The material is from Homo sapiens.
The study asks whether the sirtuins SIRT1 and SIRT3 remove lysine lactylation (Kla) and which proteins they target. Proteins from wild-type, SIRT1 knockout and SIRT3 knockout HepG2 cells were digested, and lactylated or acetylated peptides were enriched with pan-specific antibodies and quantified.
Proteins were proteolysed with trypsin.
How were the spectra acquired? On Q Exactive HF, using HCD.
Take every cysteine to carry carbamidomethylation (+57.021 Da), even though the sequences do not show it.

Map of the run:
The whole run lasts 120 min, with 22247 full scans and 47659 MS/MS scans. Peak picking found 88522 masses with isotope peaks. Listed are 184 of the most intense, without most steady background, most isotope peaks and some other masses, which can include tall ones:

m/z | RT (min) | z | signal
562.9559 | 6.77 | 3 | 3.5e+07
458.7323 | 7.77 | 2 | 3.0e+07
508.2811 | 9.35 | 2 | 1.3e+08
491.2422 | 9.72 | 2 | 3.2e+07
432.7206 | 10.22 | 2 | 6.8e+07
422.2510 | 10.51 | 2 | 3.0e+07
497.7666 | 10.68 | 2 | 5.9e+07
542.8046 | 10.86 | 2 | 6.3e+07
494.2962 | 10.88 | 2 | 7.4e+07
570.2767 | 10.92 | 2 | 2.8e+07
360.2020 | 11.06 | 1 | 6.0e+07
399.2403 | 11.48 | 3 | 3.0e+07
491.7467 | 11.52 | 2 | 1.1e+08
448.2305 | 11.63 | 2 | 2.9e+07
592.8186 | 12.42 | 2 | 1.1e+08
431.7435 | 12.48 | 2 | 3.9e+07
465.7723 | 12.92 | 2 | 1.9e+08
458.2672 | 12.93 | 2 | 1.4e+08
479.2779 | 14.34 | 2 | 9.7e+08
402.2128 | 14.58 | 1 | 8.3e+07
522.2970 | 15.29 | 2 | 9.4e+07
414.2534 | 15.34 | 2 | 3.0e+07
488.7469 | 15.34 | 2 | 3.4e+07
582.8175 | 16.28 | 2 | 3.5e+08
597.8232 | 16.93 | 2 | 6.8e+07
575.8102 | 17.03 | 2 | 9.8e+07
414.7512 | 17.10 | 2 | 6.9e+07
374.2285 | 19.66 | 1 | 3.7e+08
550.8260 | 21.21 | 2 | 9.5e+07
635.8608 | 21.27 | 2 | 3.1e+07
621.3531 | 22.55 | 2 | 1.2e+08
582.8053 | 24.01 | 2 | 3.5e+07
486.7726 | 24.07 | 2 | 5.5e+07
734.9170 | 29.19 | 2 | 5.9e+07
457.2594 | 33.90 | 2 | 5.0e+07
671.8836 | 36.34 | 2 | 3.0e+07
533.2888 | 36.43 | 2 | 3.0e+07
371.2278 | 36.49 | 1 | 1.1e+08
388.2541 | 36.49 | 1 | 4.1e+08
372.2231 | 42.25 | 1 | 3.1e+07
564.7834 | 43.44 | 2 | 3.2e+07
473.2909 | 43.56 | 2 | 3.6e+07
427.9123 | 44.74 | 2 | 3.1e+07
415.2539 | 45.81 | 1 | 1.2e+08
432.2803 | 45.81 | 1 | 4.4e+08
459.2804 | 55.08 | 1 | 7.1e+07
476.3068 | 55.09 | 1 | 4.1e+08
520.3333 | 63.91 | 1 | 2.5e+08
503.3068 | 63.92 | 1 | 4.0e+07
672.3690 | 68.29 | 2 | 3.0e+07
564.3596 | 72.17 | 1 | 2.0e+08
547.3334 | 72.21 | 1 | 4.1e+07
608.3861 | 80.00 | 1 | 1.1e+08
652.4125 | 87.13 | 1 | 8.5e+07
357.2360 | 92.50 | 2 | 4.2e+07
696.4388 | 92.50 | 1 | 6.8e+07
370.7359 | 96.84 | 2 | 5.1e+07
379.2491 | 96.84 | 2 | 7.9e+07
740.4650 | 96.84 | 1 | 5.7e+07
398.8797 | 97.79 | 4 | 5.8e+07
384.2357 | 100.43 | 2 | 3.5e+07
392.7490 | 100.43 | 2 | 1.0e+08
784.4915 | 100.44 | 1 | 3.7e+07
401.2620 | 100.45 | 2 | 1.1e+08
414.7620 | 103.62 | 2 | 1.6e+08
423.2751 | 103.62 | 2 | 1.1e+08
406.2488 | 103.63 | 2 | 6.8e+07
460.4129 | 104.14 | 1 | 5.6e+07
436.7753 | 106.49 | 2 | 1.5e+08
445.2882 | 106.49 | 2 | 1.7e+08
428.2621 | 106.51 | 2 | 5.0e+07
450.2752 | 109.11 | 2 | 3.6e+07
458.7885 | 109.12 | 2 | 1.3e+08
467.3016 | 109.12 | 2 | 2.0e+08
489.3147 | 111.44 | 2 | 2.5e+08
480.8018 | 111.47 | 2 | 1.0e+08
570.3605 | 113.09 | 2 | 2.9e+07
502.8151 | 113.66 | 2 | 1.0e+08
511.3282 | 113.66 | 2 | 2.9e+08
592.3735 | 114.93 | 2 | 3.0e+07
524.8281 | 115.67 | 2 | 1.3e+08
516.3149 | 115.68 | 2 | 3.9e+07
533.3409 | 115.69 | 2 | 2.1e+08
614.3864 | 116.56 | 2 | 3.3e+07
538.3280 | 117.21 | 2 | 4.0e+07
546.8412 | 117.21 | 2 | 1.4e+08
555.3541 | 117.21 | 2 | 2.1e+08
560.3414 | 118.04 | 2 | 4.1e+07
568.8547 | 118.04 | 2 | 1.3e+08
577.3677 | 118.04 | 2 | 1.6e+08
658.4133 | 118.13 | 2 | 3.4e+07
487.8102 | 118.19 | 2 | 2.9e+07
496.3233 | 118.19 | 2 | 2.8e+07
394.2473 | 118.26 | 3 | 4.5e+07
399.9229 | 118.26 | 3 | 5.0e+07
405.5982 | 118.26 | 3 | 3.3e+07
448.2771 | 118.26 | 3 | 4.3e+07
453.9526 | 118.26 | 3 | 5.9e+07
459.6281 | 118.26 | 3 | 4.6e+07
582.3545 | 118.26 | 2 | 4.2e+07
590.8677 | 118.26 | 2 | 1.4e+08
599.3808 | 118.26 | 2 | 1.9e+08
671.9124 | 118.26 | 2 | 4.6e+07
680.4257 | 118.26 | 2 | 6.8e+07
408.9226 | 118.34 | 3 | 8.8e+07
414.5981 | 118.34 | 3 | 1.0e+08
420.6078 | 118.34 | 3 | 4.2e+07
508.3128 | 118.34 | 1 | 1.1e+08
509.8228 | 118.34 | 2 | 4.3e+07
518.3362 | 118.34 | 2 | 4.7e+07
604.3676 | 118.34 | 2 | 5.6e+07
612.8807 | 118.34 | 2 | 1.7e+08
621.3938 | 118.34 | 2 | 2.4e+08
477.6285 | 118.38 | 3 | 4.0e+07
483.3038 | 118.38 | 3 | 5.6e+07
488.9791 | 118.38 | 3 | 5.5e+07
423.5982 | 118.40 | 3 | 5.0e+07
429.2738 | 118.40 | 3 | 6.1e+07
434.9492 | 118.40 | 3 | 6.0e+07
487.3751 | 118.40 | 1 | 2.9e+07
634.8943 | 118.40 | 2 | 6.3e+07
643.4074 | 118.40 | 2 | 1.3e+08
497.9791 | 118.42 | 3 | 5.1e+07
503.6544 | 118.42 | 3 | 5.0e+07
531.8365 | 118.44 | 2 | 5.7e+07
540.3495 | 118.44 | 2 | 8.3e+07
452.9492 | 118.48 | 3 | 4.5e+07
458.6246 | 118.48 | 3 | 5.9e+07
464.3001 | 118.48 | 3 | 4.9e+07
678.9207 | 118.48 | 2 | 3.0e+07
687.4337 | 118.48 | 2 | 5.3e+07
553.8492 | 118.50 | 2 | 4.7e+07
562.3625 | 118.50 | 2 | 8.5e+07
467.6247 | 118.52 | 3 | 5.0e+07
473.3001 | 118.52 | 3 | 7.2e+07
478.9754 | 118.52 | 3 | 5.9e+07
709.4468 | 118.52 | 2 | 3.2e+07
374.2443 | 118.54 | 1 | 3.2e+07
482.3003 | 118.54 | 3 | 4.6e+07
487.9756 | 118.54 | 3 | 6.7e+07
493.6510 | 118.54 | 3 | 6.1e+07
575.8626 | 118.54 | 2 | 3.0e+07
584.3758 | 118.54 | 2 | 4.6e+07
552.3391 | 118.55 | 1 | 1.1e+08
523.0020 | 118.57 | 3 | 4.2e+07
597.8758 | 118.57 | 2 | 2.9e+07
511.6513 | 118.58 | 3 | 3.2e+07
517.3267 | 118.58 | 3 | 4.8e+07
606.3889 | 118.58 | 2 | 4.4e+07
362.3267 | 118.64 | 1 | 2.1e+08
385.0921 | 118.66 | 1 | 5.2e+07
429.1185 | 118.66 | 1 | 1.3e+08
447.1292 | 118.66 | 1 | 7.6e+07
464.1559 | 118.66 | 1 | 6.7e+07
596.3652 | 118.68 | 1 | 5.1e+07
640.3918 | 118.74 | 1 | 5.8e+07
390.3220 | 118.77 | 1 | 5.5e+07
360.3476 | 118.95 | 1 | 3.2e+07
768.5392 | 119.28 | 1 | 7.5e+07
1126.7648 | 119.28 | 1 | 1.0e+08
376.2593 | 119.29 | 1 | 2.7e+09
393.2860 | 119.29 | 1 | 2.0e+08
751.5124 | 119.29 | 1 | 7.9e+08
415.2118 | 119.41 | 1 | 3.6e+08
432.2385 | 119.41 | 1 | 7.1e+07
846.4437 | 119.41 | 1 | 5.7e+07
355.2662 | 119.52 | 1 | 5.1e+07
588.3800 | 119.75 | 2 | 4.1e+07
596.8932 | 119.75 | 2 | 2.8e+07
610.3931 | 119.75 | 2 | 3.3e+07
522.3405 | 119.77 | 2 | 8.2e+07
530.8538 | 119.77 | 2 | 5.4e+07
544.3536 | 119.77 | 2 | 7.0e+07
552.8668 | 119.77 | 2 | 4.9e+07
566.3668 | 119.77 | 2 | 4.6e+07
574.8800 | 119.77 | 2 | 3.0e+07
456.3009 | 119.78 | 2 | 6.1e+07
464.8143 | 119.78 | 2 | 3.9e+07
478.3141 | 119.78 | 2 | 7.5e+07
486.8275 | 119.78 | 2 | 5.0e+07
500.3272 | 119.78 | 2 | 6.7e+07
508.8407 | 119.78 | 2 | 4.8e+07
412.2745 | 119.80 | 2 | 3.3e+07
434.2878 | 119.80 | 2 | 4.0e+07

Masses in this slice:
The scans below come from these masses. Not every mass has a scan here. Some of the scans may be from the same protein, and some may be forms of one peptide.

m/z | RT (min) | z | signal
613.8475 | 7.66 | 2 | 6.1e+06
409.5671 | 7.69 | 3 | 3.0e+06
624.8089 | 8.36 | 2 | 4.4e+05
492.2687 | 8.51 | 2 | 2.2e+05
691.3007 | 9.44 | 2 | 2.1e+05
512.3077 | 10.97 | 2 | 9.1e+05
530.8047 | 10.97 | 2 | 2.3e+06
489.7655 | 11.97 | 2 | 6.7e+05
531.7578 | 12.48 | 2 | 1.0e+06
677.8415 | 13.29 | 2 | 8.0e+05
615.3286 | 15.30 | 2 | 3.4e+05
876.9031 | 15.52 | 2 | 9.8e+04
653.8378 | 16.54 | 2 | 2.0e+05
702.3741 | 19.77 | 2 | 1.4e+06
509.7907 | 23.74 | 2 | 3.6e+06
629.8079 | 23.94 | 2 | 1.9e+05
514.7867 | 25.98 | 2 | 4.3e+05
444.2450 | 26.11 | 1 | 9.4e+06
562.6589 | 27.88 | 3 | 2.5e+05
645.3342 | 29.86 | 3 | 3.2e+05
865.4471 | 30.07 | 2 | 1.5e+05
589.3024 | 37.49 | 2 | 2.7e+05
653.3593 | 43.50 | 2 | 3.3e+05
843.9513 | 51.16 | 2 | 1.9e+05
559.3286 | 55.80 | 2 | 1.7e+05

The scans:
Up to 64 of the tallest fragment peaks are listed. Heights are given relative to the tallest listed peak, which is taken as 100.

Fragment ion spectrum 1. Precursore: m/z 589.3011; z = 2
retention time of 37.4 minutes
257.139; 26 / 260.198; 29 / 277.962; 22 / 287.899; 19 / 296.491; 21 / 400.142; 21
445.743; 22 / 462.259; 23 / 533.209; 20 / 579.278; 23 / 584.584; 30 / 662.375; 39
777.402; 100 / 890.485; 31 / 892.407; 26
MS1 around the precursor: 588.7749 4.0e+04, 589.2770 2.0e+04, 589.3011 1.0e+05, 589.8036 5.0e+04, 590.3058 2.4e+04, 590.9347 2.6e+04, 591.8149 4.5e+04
What each peak is: 260.20 is y_2 | 462.26 is y_4 | 662.38 is y_5 | 777.40 is y_6 | 890.49 is y_7 | 445.74 is y_7^2
Putative peptide: ESALDK(lac)SDLK [0.90]

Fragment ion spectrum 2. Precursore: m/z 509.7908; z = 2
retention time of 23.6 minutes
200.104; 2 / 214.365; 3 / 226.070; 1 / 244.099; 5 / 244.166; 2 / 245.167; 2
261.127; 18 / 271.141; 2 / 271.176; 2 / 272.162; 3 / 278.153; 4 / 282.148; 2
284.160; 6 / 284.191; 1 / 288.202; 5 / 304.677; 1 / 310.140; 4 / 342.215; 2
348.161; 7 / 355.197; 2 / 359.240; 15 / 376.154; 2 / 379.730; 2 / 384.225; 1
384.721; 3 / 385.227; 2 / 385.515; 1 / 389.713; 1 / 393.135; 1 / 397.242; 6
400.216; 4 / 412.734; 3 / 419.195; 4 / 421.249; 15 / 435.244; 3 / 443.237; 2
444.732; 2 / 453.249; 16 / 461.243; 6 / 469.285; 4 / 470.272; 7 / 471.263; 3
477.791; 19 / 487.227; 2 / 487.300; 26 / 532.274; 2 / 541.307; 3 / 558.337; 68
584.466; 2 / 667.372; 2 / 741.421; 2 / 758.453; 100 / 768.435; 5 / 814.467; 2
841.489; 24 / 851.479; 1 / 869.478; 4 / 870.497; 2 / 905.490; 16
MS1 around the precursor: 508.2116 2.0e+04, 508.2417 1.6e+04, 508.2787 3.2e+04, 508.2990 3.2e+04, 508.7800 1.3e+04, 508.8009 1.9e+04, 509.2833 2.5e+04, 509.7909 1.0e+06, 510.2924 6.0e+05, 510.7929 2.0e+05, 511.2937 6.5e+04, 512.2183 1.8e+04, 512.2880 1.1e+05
What each peak is: 288.20 is y_2 | 359.24 is y_3 | 487.30 is y_4 | 558.34 is y_5 | 758.45 is y_6 | 379.73 is y_6^2 | 905.49 is y_7 | 453.25 is y_7^2 | 261.13 is b_2 | 461.24 is b_3 | 271.18 is y_2-NH3 | 342.22 is y_3-NH3 | 470.27 is y_4-NH3 | 541.31 is y_5-NH3 | 741.42 is y_6-NH3 | 841.49 is y_7-CH4SO | 421.25 is y_7-CH4SO^2 | 444.73 is y_7-NH3^2 | 397.24 is b_3-CH4SO | 443.24 is b_3-H2O | 477.79 is precursor-CH4SO^2 | 200.10 is AQ internal | 244.17 is K(lac)A-CO internal | 271.14 is AQA internal | 272.16 is K(lac)A internal | 348.16 is M(ox)K(lac) internal | 384.23 is AQAL internal | 419.20 is M(ox)K(lac)A internal
Putative peptide: IM(ox)K(lac)AQALR [0.90]

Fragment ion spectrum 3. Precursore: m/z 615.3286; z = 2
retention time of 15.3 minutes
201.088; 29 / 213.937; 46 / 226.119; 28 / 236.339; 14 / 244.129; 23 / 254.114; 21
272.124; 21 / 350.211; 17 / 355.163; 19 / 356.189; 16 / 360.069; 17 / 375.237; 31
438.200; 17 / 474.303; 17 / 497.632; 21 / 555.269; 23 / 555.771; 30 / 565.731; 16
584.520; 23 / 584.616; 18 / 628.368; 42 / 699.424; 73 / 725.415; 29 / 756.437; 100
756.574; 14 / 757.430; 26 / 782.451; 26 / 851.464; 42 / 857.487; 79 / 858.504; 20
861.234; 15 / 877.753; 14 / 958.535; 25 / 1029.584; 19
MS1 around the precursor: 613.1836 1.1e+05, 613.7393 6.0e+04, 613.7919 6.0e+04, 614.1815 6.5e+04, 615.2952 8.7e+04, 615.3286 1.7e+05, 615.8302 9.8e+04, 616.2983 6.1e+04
What each peak is: 375.24 is y_2 | 474.30 is y_3 | 699.42 is y_5 | 350.21 is y_5^2 | 756.44 is y_6 | 857.49 is y_7 | 958.54 is y_8 | 1029.58 is y_9 | 201.09 is b_2 | 272.12 is b_3 | 254.11 is b_3-H2O | 355.16 is b_4-H2O | 244.13 is a_3 | 226.12 is PQ internal
Putative peptide: EAATTGPQVK(lac)R [0.90]

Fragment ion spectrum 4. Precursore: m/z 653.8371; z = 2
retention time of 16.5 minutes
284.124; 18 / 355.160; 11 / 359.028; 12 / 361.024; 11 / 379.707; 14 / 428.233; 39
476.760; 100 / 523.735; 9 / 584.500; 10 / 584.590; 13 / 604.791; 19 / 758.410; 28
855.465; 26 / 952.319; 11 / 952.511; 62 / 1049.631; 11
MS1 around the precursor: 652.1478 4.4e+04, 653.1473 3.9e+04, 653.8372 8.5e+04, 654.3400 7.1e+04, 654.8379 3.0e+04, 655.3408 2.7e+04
What each peak is: 758.41 is y_7 | 379.71 is y_7^2 | 855.47 is y_8 | 428.23 is y_8^2 | 952.51 is y_9 | 476.76 is y_9^2 | 284.12 is b_3 | 355.16 is b_4
Putative peptide: GEPAPPPGK(lac)AGEK [0.30] / GEPAPPPGKAGEK(lac) [0.10]
The doubt is over which residue is modified.

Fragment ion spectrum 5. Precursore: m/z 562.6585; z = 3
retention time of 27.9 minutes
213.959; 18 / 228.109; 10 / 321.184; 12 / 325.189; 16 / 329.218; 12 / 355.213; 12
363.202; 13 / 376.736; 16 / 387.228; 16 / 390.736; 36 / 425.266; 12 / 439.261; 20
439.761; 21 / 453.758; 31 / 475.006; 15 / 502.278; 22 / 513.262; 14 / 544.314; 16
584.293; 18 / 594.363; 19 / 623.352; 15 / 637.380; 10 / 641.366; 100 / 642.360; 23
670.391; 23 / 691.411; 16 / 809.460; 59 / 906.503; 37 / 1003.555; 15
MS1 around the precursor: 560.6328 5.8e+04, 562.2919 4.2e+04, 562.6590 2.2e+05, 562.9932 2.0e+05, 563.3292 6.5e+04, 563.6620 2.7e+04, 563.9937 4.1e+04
What each peak is: 544.31 is y_5 | 641.37 is y_6 | 321.18 is y_6^2 | 809.46 is y_8 | 906.50 is y_9 | 453.76 is y_9^2 | 1003.56 is y_10 | 502.28 is y_10^2 | 387.23 is b_3 | 390.74 is b_7^2 | 439.26 is b_8^2 | 623.35 is y_6-H2O | 594.36 is b_5-H2O | 329.22 is K(lac)K internal | 363.20 is PAPP internal | 439.76 is b_8^2+i
Putative peptide: SVK(lac)KPAPPPAPPQATK [0.25] / SVKK(lac)PAPPPAPPQATK [0.05]
The doubt is over which residue is modified.

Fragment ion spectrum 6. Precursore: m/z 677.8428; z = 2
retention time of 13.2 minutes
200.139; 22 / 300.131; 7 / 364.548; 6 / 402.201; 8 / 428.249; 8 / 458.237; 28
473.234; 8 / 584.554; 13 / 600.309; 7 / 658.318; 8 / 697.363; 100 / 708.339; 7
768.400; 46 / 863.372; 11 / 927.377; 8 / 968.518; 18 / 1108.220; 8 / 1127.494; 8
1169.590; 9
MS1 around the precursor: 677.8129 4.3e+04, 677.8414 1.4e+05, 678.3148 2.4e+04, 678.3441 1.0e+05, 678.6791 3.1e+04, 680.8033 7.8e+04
What each peak is: 458.24 is y_4 | 600.31 is y_6 | 697.36 is y_7 | 768.40 is y_8 | 968.52 is y_9 | 1169.59 is y_11 | 300.13 is b_3 | 658.32 is b_6 | 402.20 is NSK(lac) internal | 473.23 is NSK(lac)A internal
Putative peptide: GQNSK(lac)APAAPADR [0.90]

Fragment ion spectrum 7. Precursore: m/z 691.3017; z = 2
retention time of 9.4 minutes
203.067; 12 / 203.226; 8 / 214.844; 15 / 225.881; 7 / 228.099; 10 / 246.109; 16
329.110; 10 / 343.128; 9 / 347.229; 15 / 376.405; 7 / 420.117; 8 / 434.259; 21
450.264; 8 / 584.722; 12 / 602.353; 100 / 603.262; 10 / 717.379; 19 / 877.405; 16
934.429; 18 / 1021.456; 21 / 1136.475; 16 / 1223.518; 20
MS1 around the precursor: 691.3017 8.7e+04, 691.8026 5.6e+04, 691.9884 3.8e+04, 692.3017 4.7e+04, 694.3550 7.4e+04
What each peak is: 347.23 is y_2 | 434.26 is y_3 | 602.35 is y_5 | 717.38 is y_6 | 877.41 is y_7 | 934.43 is y_8 | 1021.46 is y_9 | 1136.48 is y_10 | 1223.52 is y_11 | 246.11 is b_3 | 603.26 is y_11-H2O^2 | 228.10 is b_3-H2O | 343.13 is b_4-H2O | 203.07 is SD internal | 420.12 is DSGC internal
Putative peptide: SASDSGCDPASK(lac)K [0.85]

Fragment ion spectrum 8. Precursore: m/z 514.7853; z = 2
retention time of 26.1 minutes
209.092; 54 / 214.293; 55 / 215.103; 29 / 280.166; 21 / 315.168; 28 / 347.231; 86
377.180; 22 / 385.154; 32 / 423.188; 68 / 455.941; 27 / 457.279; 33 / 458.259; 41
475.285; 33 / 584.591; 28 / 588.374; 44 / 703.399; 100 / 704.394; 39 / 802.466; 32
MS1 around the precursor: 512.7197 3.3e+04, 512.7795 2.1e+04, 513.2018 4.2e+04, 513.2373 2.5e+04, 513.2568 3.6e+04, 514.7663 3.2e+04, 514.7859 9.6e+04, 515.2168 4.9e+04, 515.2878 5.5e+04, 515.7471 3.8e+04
What each peak is: 347.23 is y_2 | 475.29 is y_3 | 588.37 is y_4 | 703.40 is y_5 | 802.47 is y_6 | 457.28 is y_3-H2O | 458.26 is y_3-NH3 | 209.09 is b_2-H2O | 423.19 is b_4-H2O | 215.10 is VD internal
Putative peptide: EPVDLQK(lac)K [0.70] / EPVDLQKK(lac) [0.20]
The doubt is over which residue is modified.

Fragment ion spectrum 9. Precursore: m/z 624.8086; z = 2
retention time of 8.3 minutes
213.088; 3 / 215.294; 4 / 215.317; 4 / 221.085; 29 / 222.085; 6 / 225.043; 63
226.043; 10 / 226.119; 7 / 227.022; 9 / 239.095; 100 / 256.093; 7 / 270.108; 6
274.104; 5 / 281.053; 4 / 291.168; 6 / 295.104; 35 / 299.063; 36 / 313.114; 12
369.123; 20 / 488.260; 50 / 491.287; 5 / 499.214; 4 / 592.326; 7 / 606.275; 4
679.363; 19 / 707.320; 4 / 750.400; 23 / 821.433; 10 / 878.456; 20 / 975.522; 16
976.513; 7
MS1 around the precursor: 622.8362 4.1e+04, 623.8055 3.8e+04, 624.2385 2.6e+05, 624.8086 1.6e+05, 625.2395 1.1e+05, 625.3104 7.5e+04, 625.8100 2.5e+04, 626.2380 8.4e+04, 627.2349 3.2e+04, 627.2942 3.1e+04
What each peak is: 291.17 is y_3 | 491.29 is y_4 | 592.33 is y_5 | 679.36 is y_6 | 750.40 is y_7 | 821.43 is y_8 | 878.46 is y_9 | 975.52 is y_10 | 488.26 is y_10^2 | 274.10 is b_3 | 499.21 is b_6 | 256.09 is b_3-H2O | 226.12 is PGA internal | 270.11 is DPG internal
Putative peptide: ASDPGAASTK(lac)SGK [0.90]

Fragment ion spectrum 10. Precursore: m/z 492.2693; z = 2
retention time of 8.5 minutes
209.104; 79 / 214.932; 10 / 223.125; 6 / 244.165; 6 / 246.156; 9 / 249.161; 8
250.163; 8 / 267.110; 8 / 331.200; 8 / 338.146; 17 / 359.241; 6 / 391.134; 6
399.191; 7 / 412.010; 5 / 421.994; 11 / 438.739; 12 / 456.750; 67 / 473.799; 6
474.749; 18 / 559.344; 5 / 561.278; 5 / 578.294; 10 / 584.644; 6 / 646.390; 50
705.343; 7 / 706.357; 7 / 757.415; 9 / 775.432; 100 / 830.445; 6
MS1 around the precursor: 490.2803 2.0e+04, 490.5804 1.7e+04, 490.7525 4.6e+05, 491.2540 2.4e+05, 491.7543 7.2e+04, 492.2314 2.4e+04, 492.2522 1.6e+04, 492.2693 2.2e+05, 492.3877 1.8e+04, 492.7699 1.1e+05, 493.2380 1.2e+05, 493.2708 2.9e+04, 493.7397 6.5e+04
What each peak is: 246.16 is y_2 | 359.24 is y_3 | 646.39 is y_5 | 775.43 is y_6 | 456.75 is y_7^2 | 209.10 is b_2 | 338.15 is b_3 | 757.42 is y_6-H2O | 267.11 is HE internal
Putative peptide: AHESK(lac)LAR [0.85]

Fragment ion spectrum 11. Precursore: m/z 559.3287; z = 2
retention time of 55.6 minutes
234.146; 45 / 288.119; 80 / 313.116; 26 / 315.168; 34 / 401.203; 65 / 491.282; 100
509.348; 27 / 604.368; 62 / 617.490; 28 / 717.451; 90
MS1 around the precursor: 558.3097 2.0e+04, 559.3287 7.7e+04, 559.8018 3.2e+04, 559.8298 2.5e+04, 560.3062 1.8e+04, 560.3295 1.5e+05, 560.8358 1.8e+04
What each peak is: 234.15 is y_2 | 491.28 is y_4 | 604.37 is y_5 | 717.45 is y_6 | 288.12 is b_3 | 401.20 is b_4
Putative peptide: SAELLLGK(lac)SK [0.85]

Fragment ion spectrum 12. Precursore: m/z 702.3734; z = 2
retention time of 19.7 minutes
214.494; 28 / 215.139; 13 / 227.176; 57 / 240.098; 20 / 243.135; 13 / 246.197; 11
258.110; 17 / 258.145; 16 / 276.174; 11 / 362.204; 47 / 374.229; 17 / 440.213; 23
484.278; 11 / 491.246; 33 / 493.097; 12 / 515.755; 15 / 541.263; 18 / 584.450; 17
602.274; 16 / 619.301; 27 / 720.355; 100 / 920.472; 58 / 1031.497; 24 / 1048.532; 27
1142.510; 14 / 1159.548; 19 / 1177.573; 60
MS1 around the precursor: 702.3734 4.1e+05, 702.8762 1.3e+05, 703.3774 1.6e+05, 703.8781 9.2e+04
What each peak is: 362.20 is y_3 | 491.25 is y_4 | 619.30 is y_5 | 720.36 is y_6 | 920.47 is y_7 | 1048.53 is y_8 | 1177.57 is y_9 | 227.18 is b_2 | 484.28 is b_4 | 258.15 is y_2-NH3 | 602.27 is y_5-NH3 | 1031.50 is y_8-NH3 | 215.14 is LE-CO internal | 240.10 is EQ-H2O internal | 243.14 is LE internal | 258.11 is EQ internal
Putative peptide: LLEQK(lac)TQESQK [0.90]

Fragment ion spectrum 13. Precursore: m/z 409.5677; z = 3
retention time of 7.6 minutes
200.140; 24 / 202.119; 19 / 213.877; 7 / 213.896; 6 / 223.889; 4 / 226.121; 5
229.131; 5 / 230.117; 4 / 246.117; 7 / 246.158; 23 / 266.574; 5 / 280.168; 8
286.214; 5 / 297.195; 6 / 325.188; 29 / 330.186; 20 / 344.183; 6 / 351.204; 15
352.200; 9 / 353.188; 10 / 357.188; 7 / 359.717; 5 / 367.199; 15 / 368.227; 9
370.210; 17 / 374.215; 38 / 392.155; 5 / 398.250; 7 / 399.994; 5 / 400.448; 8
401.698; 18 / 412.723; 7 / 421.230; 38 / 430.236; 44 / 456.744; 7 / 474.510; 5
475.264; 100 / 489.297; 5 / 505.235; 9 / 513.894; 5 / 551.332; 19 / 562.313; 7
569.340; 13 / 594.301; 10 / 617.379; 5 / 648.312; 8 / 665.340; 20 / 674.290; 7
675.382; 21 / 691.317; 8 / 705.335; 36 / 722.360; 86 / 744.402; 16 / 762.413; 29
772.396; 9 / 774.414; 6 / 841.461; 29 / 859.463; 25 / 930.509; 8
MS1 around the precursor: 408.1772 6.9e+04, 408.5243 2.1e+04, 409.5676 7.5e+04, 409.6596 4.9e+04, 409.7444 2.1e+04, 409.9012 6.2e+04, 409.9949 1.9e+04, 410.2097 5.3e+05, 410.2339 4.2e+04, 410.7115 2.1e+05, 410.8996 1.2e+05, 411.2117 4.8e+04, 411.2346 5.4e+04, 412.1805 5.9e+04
What each peak is: 246.16 is y_2 | 374.22 is y_3 | 475.26 is y_4 | 675.38 is y_5 | 762.41 is y_6 | 859.46 is y_7 | 430.24 is y_7^2 | 930.51 is y_8 | 200.14 is b_2 | 297.20 is b_3 | 368.23 is b_4 | 229.13 is y_2-NH3 | 357.19 is y_3-NH3 | 744.40 is y_6-H2O | 841.46 is y_7-H2O | 421.23 is y_7-H2O^2 | 456.74 is y_8-H2O^2 | 280.17 is b_3-NH3 | 351.20 is b_4-NH3
Putative peptide: AKPAPSK(lac)TQAR [0.90]

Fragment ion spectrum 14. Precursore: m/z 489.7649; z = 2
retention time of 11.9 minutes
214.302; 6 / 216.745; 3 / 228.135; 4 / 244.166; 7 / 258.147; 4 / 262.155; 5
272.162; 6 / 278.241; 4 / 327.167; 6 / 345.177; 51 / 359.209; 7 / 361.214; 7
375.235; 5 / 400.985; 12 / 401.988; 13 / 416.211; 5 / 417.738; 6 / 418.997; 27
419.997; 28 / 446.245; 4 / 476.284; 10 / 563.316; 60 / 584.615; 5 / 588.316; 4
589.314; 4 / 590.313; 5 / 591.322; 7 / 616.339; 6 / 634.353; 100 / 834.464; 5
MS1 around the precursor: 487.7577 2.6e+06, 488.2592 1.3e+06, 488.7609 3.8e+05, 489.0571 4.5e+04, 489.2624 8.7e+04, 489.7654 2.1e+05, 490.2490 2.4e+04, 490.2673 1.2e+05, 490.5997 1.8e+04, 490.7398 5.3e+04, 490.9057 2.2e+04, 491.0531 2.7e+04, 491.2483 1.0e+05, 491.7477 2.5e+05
What each peak is: 262.16 is y_2 | 375.24 is y_3 | 476.28 is y_4 | 563.32 is y_5 | 634.35 is y_6 | 834.46 is y_7 | 417.74 is y_7^2 | 446.25 is y_8^2 | 345.18 is b_3 | 416.21 is b_4 | 616.34 is y_6-H2O | 327.17 is b_3-H2O | 244.17 is K(lac)A-CO internal | 258.15 is GK(lac) internal | 272.16 is K(lac)A internal
Putative peptide: SGK(lac)ASTLSR [0.90]

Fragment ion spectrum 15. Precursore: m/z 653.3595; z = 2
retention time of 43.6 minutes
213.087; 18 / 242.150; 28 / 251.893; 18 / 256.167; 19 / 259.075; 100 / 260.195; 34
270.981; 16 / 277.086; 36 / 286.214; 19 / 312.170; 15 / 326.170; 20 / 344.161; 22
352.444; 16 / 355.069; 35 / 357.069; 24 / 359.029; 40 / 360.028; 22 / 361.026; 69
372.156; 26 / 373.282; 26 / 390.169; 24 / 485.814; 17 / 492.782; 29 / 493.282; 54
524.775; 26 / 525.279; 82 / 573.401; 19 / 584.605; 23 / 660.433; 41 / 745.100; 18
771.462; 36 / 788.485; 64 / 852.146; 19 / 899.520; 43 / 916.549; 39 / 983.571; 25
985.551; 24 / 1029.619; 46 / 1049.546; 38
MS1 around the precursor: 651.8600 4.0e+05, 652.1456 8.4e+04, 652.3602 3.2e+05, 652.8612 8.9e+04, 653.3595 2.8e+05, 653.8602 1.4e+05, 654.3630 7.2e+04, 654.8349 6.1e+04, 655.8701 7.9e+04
What each peak is: 260.20 is y_2 | 373.28 is y_3 | 573.40 is y_4 | 660.43 is y_5 | 788.49 is y_6 | 916.55 is y_7 | 1029.62 is y_8 | 277.09 is b_2 | 390.17 is b_3 | 771.46 is y_6-NH3 | 899.52 is y_7-NH3 | 213.09 is b_2-CH4SO | 259.08 is b_2-H2O | 326.17 is b_3-CH4SO | 372.16 is b_3-H2O | 242.15 is LQ internal
Putative peptide: EM(ox)LQQSK(lac)ILK [0.90]

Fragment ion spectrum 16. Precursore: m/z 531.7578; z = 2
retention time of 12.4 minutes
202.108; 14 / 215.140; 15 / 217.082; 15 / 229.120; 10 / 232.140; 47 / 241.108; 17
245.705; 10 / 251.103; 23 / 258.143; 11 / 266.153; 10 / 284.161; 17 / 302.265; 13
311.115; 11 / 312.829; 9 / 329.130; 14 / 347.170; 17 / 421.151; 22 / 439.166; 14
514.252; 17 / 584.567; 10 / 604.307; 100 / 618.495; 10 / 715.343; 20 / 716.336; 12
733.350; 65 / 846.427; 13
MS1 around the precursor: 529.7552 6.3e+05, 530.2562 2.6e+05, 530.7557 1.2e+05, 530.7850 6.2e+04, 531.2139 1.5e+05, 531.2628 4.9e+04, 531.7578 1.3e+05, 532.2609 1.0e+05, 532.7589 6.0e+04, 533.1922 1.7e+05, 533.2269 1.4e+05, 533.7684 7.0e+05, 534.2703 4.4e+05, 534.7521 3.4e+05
What each peak is: 232.14 is y_2 | 347.17 is y_3 | 604.31 is y_5 | 733.35 is y_6 | 846.43 is y_7 | 217.08 is b_2 | 716.34 is b_6 | 715.34 is y_6-H2O | 258.14 is GK(lac) internal
Putative peptide: ESIEGK(lac)DGR [0.90]

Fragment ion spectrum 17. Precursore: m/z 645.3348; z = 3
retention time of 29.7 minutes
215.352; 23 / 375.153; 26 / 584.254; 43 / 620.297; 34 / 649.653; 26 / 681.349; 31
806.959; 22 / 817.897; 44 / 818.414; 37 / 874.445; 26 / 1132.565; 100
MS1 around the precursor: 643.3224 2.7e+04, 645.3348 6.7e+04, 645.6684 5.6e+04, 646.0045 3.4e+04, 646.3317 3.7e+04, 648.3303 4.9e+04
What each peak is: none
Putative peptide: no confident match

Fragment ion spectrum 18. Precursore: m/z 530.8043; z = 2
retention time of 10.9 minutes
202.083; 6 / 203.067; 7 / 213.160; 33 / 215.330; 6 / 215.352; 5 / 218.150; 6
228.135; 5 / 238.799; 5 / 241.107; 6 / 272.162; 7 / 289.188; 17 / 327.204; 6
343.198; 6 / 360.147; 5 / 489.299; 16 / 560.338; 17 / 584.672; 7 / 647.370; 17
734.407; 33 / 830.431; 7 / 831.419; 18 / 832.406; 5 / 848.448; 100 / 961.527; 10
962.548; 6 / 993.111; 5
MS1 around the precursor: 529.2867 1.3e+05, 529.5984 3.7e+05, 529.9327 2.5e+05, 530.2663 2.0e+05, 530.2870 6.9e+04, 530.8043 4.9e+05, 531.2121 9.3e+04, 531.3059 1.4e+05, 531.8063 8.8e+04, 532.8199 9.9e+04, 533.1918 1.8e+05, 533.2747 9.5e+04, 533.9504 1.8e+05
What each peak is: 218.15 is y_2 | 289.19 is y_3 | 489.30 is y_4 | 560.34 is y_5 | 647.37 is y_6 | 734.41 is y_7 | 848.45 is y_8 | 961.53 is y_9 | 213.16 is b_2 | 327.20 is b_3 | 272.16 is y_3-NH3 | 830.43 is y_8-H2O | 831.42 is y_8-NH3 | 202.08 is NS internal | 228.14 is IN internal | 343.20 is AK(lac)A internal
Putative peptide: VINSSAK(lac)AAK [0.90]

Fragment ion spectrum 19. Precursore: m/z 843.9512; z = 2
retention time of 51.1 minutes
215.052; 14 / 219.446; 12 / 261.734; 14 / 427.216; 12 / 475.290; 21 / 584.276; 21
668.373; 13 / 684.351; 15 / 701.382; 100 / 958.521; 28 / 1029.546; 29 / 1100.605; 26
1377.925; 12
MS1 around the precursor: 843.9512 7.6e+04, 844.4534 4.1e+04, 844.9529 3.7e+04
What each peak is: 475.29 is y_3 | 701.38 is y_5 | 958.52 is y_8 | 1029.55 is y_9 | 1100.61 is y_10 | 684.35 is y_5-NH3 | 427.22 is PEK(lac) internal
Putative peptide: ISDTGLAAGTVPEK(lac)QK [0.35]

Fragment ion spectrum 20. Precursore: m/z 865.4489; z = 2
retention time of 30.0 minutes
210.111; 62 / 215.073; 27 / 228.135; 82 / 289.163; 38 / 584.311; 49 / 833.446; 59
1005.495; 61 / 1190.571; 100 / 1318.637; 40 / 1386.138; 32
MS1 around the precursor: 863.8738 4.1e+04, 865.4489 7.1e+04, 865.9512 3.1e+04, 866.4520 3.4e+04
What each peak is: 289.16 is y_3 | 833.45 is y_8 | 1005.50 is y_10 | 1190.57 is y_12 | 1318.64 is y_13 | 228.14 is b_3
Putative peptide: GAVLAQGQGDGTVSK(lac)GGR [0.35]

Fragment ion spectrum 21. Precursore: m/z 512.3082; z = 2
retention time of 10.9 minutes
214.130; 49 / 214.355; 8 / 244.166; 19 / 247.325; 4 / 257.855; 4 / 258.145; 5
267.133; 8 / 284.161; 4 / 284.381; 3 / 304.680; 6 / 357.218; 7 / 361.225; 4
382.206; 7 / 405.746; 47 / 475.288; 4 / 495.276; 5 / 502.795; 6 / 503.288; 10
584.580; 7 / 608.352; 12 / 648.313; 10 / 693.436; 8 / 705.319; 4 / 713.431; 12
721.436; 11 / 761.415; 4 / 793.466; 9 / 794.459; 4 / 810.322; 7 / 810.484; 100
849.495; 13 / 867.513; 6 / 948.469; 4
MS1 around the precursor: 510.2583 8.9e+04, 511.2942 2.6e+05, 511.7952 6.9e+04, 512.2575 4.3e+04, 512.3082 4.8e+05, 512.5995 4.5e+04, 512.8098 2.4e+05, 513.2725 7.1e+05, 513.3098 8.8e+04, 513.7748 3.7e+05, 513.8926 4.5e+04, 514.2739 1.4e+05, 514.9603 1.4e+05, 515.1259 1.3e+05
What each peak is: 713.43 is y_5 | 357.22 is y_5^2 | 810.48 is y_6 | 405.75 is y_6^2 | 214.13 is b_2 | 608.35 is b_5 | 304.68 is b_5^2 | 721.44 is b_6 | 361.23 is b_6^2 | 849.50 is b_7 | 475.29 is y_7-NH3^2
Putative peptide: GRPPK(lac)LQR [0.90]

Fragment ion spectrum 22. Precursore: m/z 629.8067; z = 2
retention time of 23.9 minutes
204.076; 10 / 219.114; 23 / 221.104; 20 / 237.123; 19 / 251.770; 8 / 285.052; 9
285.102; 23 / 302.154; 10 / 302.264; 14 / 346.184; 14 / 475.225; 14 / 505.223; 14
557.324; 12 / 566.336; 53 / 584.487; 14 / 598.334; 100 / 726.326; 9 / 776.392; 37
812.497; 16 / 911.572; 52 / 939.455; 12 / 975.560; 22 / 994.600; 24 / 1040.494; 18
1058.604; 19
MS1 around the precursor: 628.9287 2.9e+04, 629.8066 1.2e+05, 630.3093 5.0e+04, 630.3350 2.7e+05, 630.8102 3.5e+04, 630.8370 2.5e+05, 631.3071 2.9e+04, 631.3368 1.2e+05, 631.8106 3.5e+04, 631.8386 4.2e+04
What each peak is: 346.18 is y_3 | 475.23 is y_4 | 776.39 is y_6 | 939.46 is y_7 | 1040.49 is y_8 | 219.11 is b_2 | 302.15 is b_3-H2O
Putative peptide: FATYTK(lac)ENGR [0.90]

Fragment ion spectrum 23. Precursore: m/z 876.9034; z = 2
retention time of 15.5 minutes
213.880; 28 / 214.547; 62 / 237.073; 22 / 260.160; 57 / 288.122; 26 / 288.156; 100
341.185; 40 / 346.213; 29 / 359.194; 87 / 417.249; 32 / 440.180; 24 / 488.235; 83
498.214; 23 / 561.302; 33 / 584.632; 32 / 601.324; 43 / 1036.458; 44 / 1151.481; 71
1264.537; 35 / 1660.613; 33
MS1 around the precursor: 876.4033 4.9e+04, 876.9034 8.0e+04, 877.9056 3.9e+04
What each peak is: 346.21 is y_3 | 417.25 is y_4 | 561.30 is y_6 | 1036.46 is y_11 | 1151.48 is y_12 | 288.16 is b_2 | 359.19 is b_3 | 488.24 is b_4 | 601.32 is b_5 | 341.19 is b_3-H2O | 260.16 is a_2 | 288.12 is SAE internal
Putative peptide: K(lac)SAEIDSDDTGGSAAQK via the M+1 peak [0.90]

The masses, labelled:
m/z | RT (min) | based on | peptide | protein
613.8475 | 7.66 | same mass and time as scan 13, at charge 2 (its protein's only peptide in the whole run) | AKPAPSK(lac)TQAR | AHSA1 (rests on one peptide)
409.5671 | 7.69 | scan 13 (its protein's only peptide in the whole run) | AKPAPSK(lac)TQAR | AHSA1 (rests on one peptide)
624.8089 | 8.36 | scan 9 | ASDPGAASTK(lac)SGK | ZC3H18
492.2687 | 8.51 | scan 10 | AHESK(lac)LAR | KDM3B
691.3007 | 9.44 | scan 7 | SASDSGCDPASK(lac)K | KDM3B
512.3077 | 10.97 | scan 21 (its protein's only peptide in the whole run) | GRPPK(lac)LQR | CMAS (rests on one peptide)
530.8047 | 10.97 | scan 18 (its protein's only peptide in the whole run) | VINSSAK(lac)AAK | GABPA (rests on one peptide)
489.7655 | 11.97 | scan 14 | SGK(lac)ASTLSR | ZC3H18
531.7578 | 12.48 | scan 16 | ESIEGK(lac)DGR | KDM3B
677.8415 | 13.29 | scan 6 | GQNSK(lac)APAAPADR | ZC3H18
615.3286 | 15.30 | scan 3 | EAATTGPQVK(lac)R | ZC3H18
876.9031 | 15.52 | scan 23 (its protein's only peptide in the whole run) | K(lac)SAEIDSDDTGGSAAQK via the M+1 peak | KIF5B (rests on one peptide)
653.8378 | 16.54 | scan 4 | GEPAPPPGK(lac)AGEK (only a guess) | ZC3H18, if the peptide is right
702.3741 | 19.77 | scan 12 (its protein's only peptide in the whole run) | LLEQK(lac)TQESQK | ZNF207 (rests on one peptide)
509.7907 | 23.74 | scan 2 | IM(ox)K(lac)AQALR | HSP90AB1 (or a close relative)
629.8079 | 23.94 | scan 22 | FATYTK(lac)ENGR | KDM3B
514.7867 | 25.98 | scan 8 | EPVDLQK(lac)K (site uncertain) | ZNF148
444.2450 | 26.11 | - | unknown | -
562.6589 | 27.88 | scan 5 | SVK(lac)KPAPPPAPPQATK (only a guess) | ZC3H18, if the peptide is right
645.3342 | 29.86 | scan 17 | unknown | -
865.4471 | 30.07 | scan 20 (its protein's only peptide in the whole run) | GAVLAQGQGDGTVSK(lac)GGR (only a guess) | RFX5, if the peptide is right (rests on one peptide)
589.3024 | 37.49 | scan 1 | ESALDK(lac)SDLK | ZNF148
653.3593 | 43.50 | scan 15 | EM(ox)LQQSK(lac)ILK | HSP90AB1 (or a close relative)
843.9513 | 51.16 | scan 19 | ISDTGLAAGTVPEK(lac)QK (only a guess) | KDM3B, if the peptide is right
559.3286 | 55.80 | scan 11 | SAELLLGK(lac)SK | KDM3B

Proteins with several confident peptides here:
- Scans 1 and 8: 2 peptides of Zinc finger protein 148 (ZNF148, Q9UQR1). These scans cover residues 136-143 and 330-339 of its 794 residues.
- Scans 2 and 15: 2 peptides of Heat shock protein HSP 90-beta (HSP90AB1, P08238). These scans cover residues 393-402 and 605-612 of its 724 residues. Each could also come from a close relative.
- Scans 3, 6, 9 and 14: 4 peptides of Zinc finger CCCH domain-containing protein 18 (ZC3H18, Q86VM9). These scans cover residues 501-511, 876-888 and 909-927 of its 953 residues. Scans 4 and 5 may belong here too.
- Scans 7, 10, 11, 16 and 22: 5 peptides of Lysine-specific demethylase 3B (KDM3B, Q7LBC6). These scans cover residues 277-285, 289-301, 356-365, 852-861 and 1753-1760 of its 1761 residues. Scan 19 may belong here too.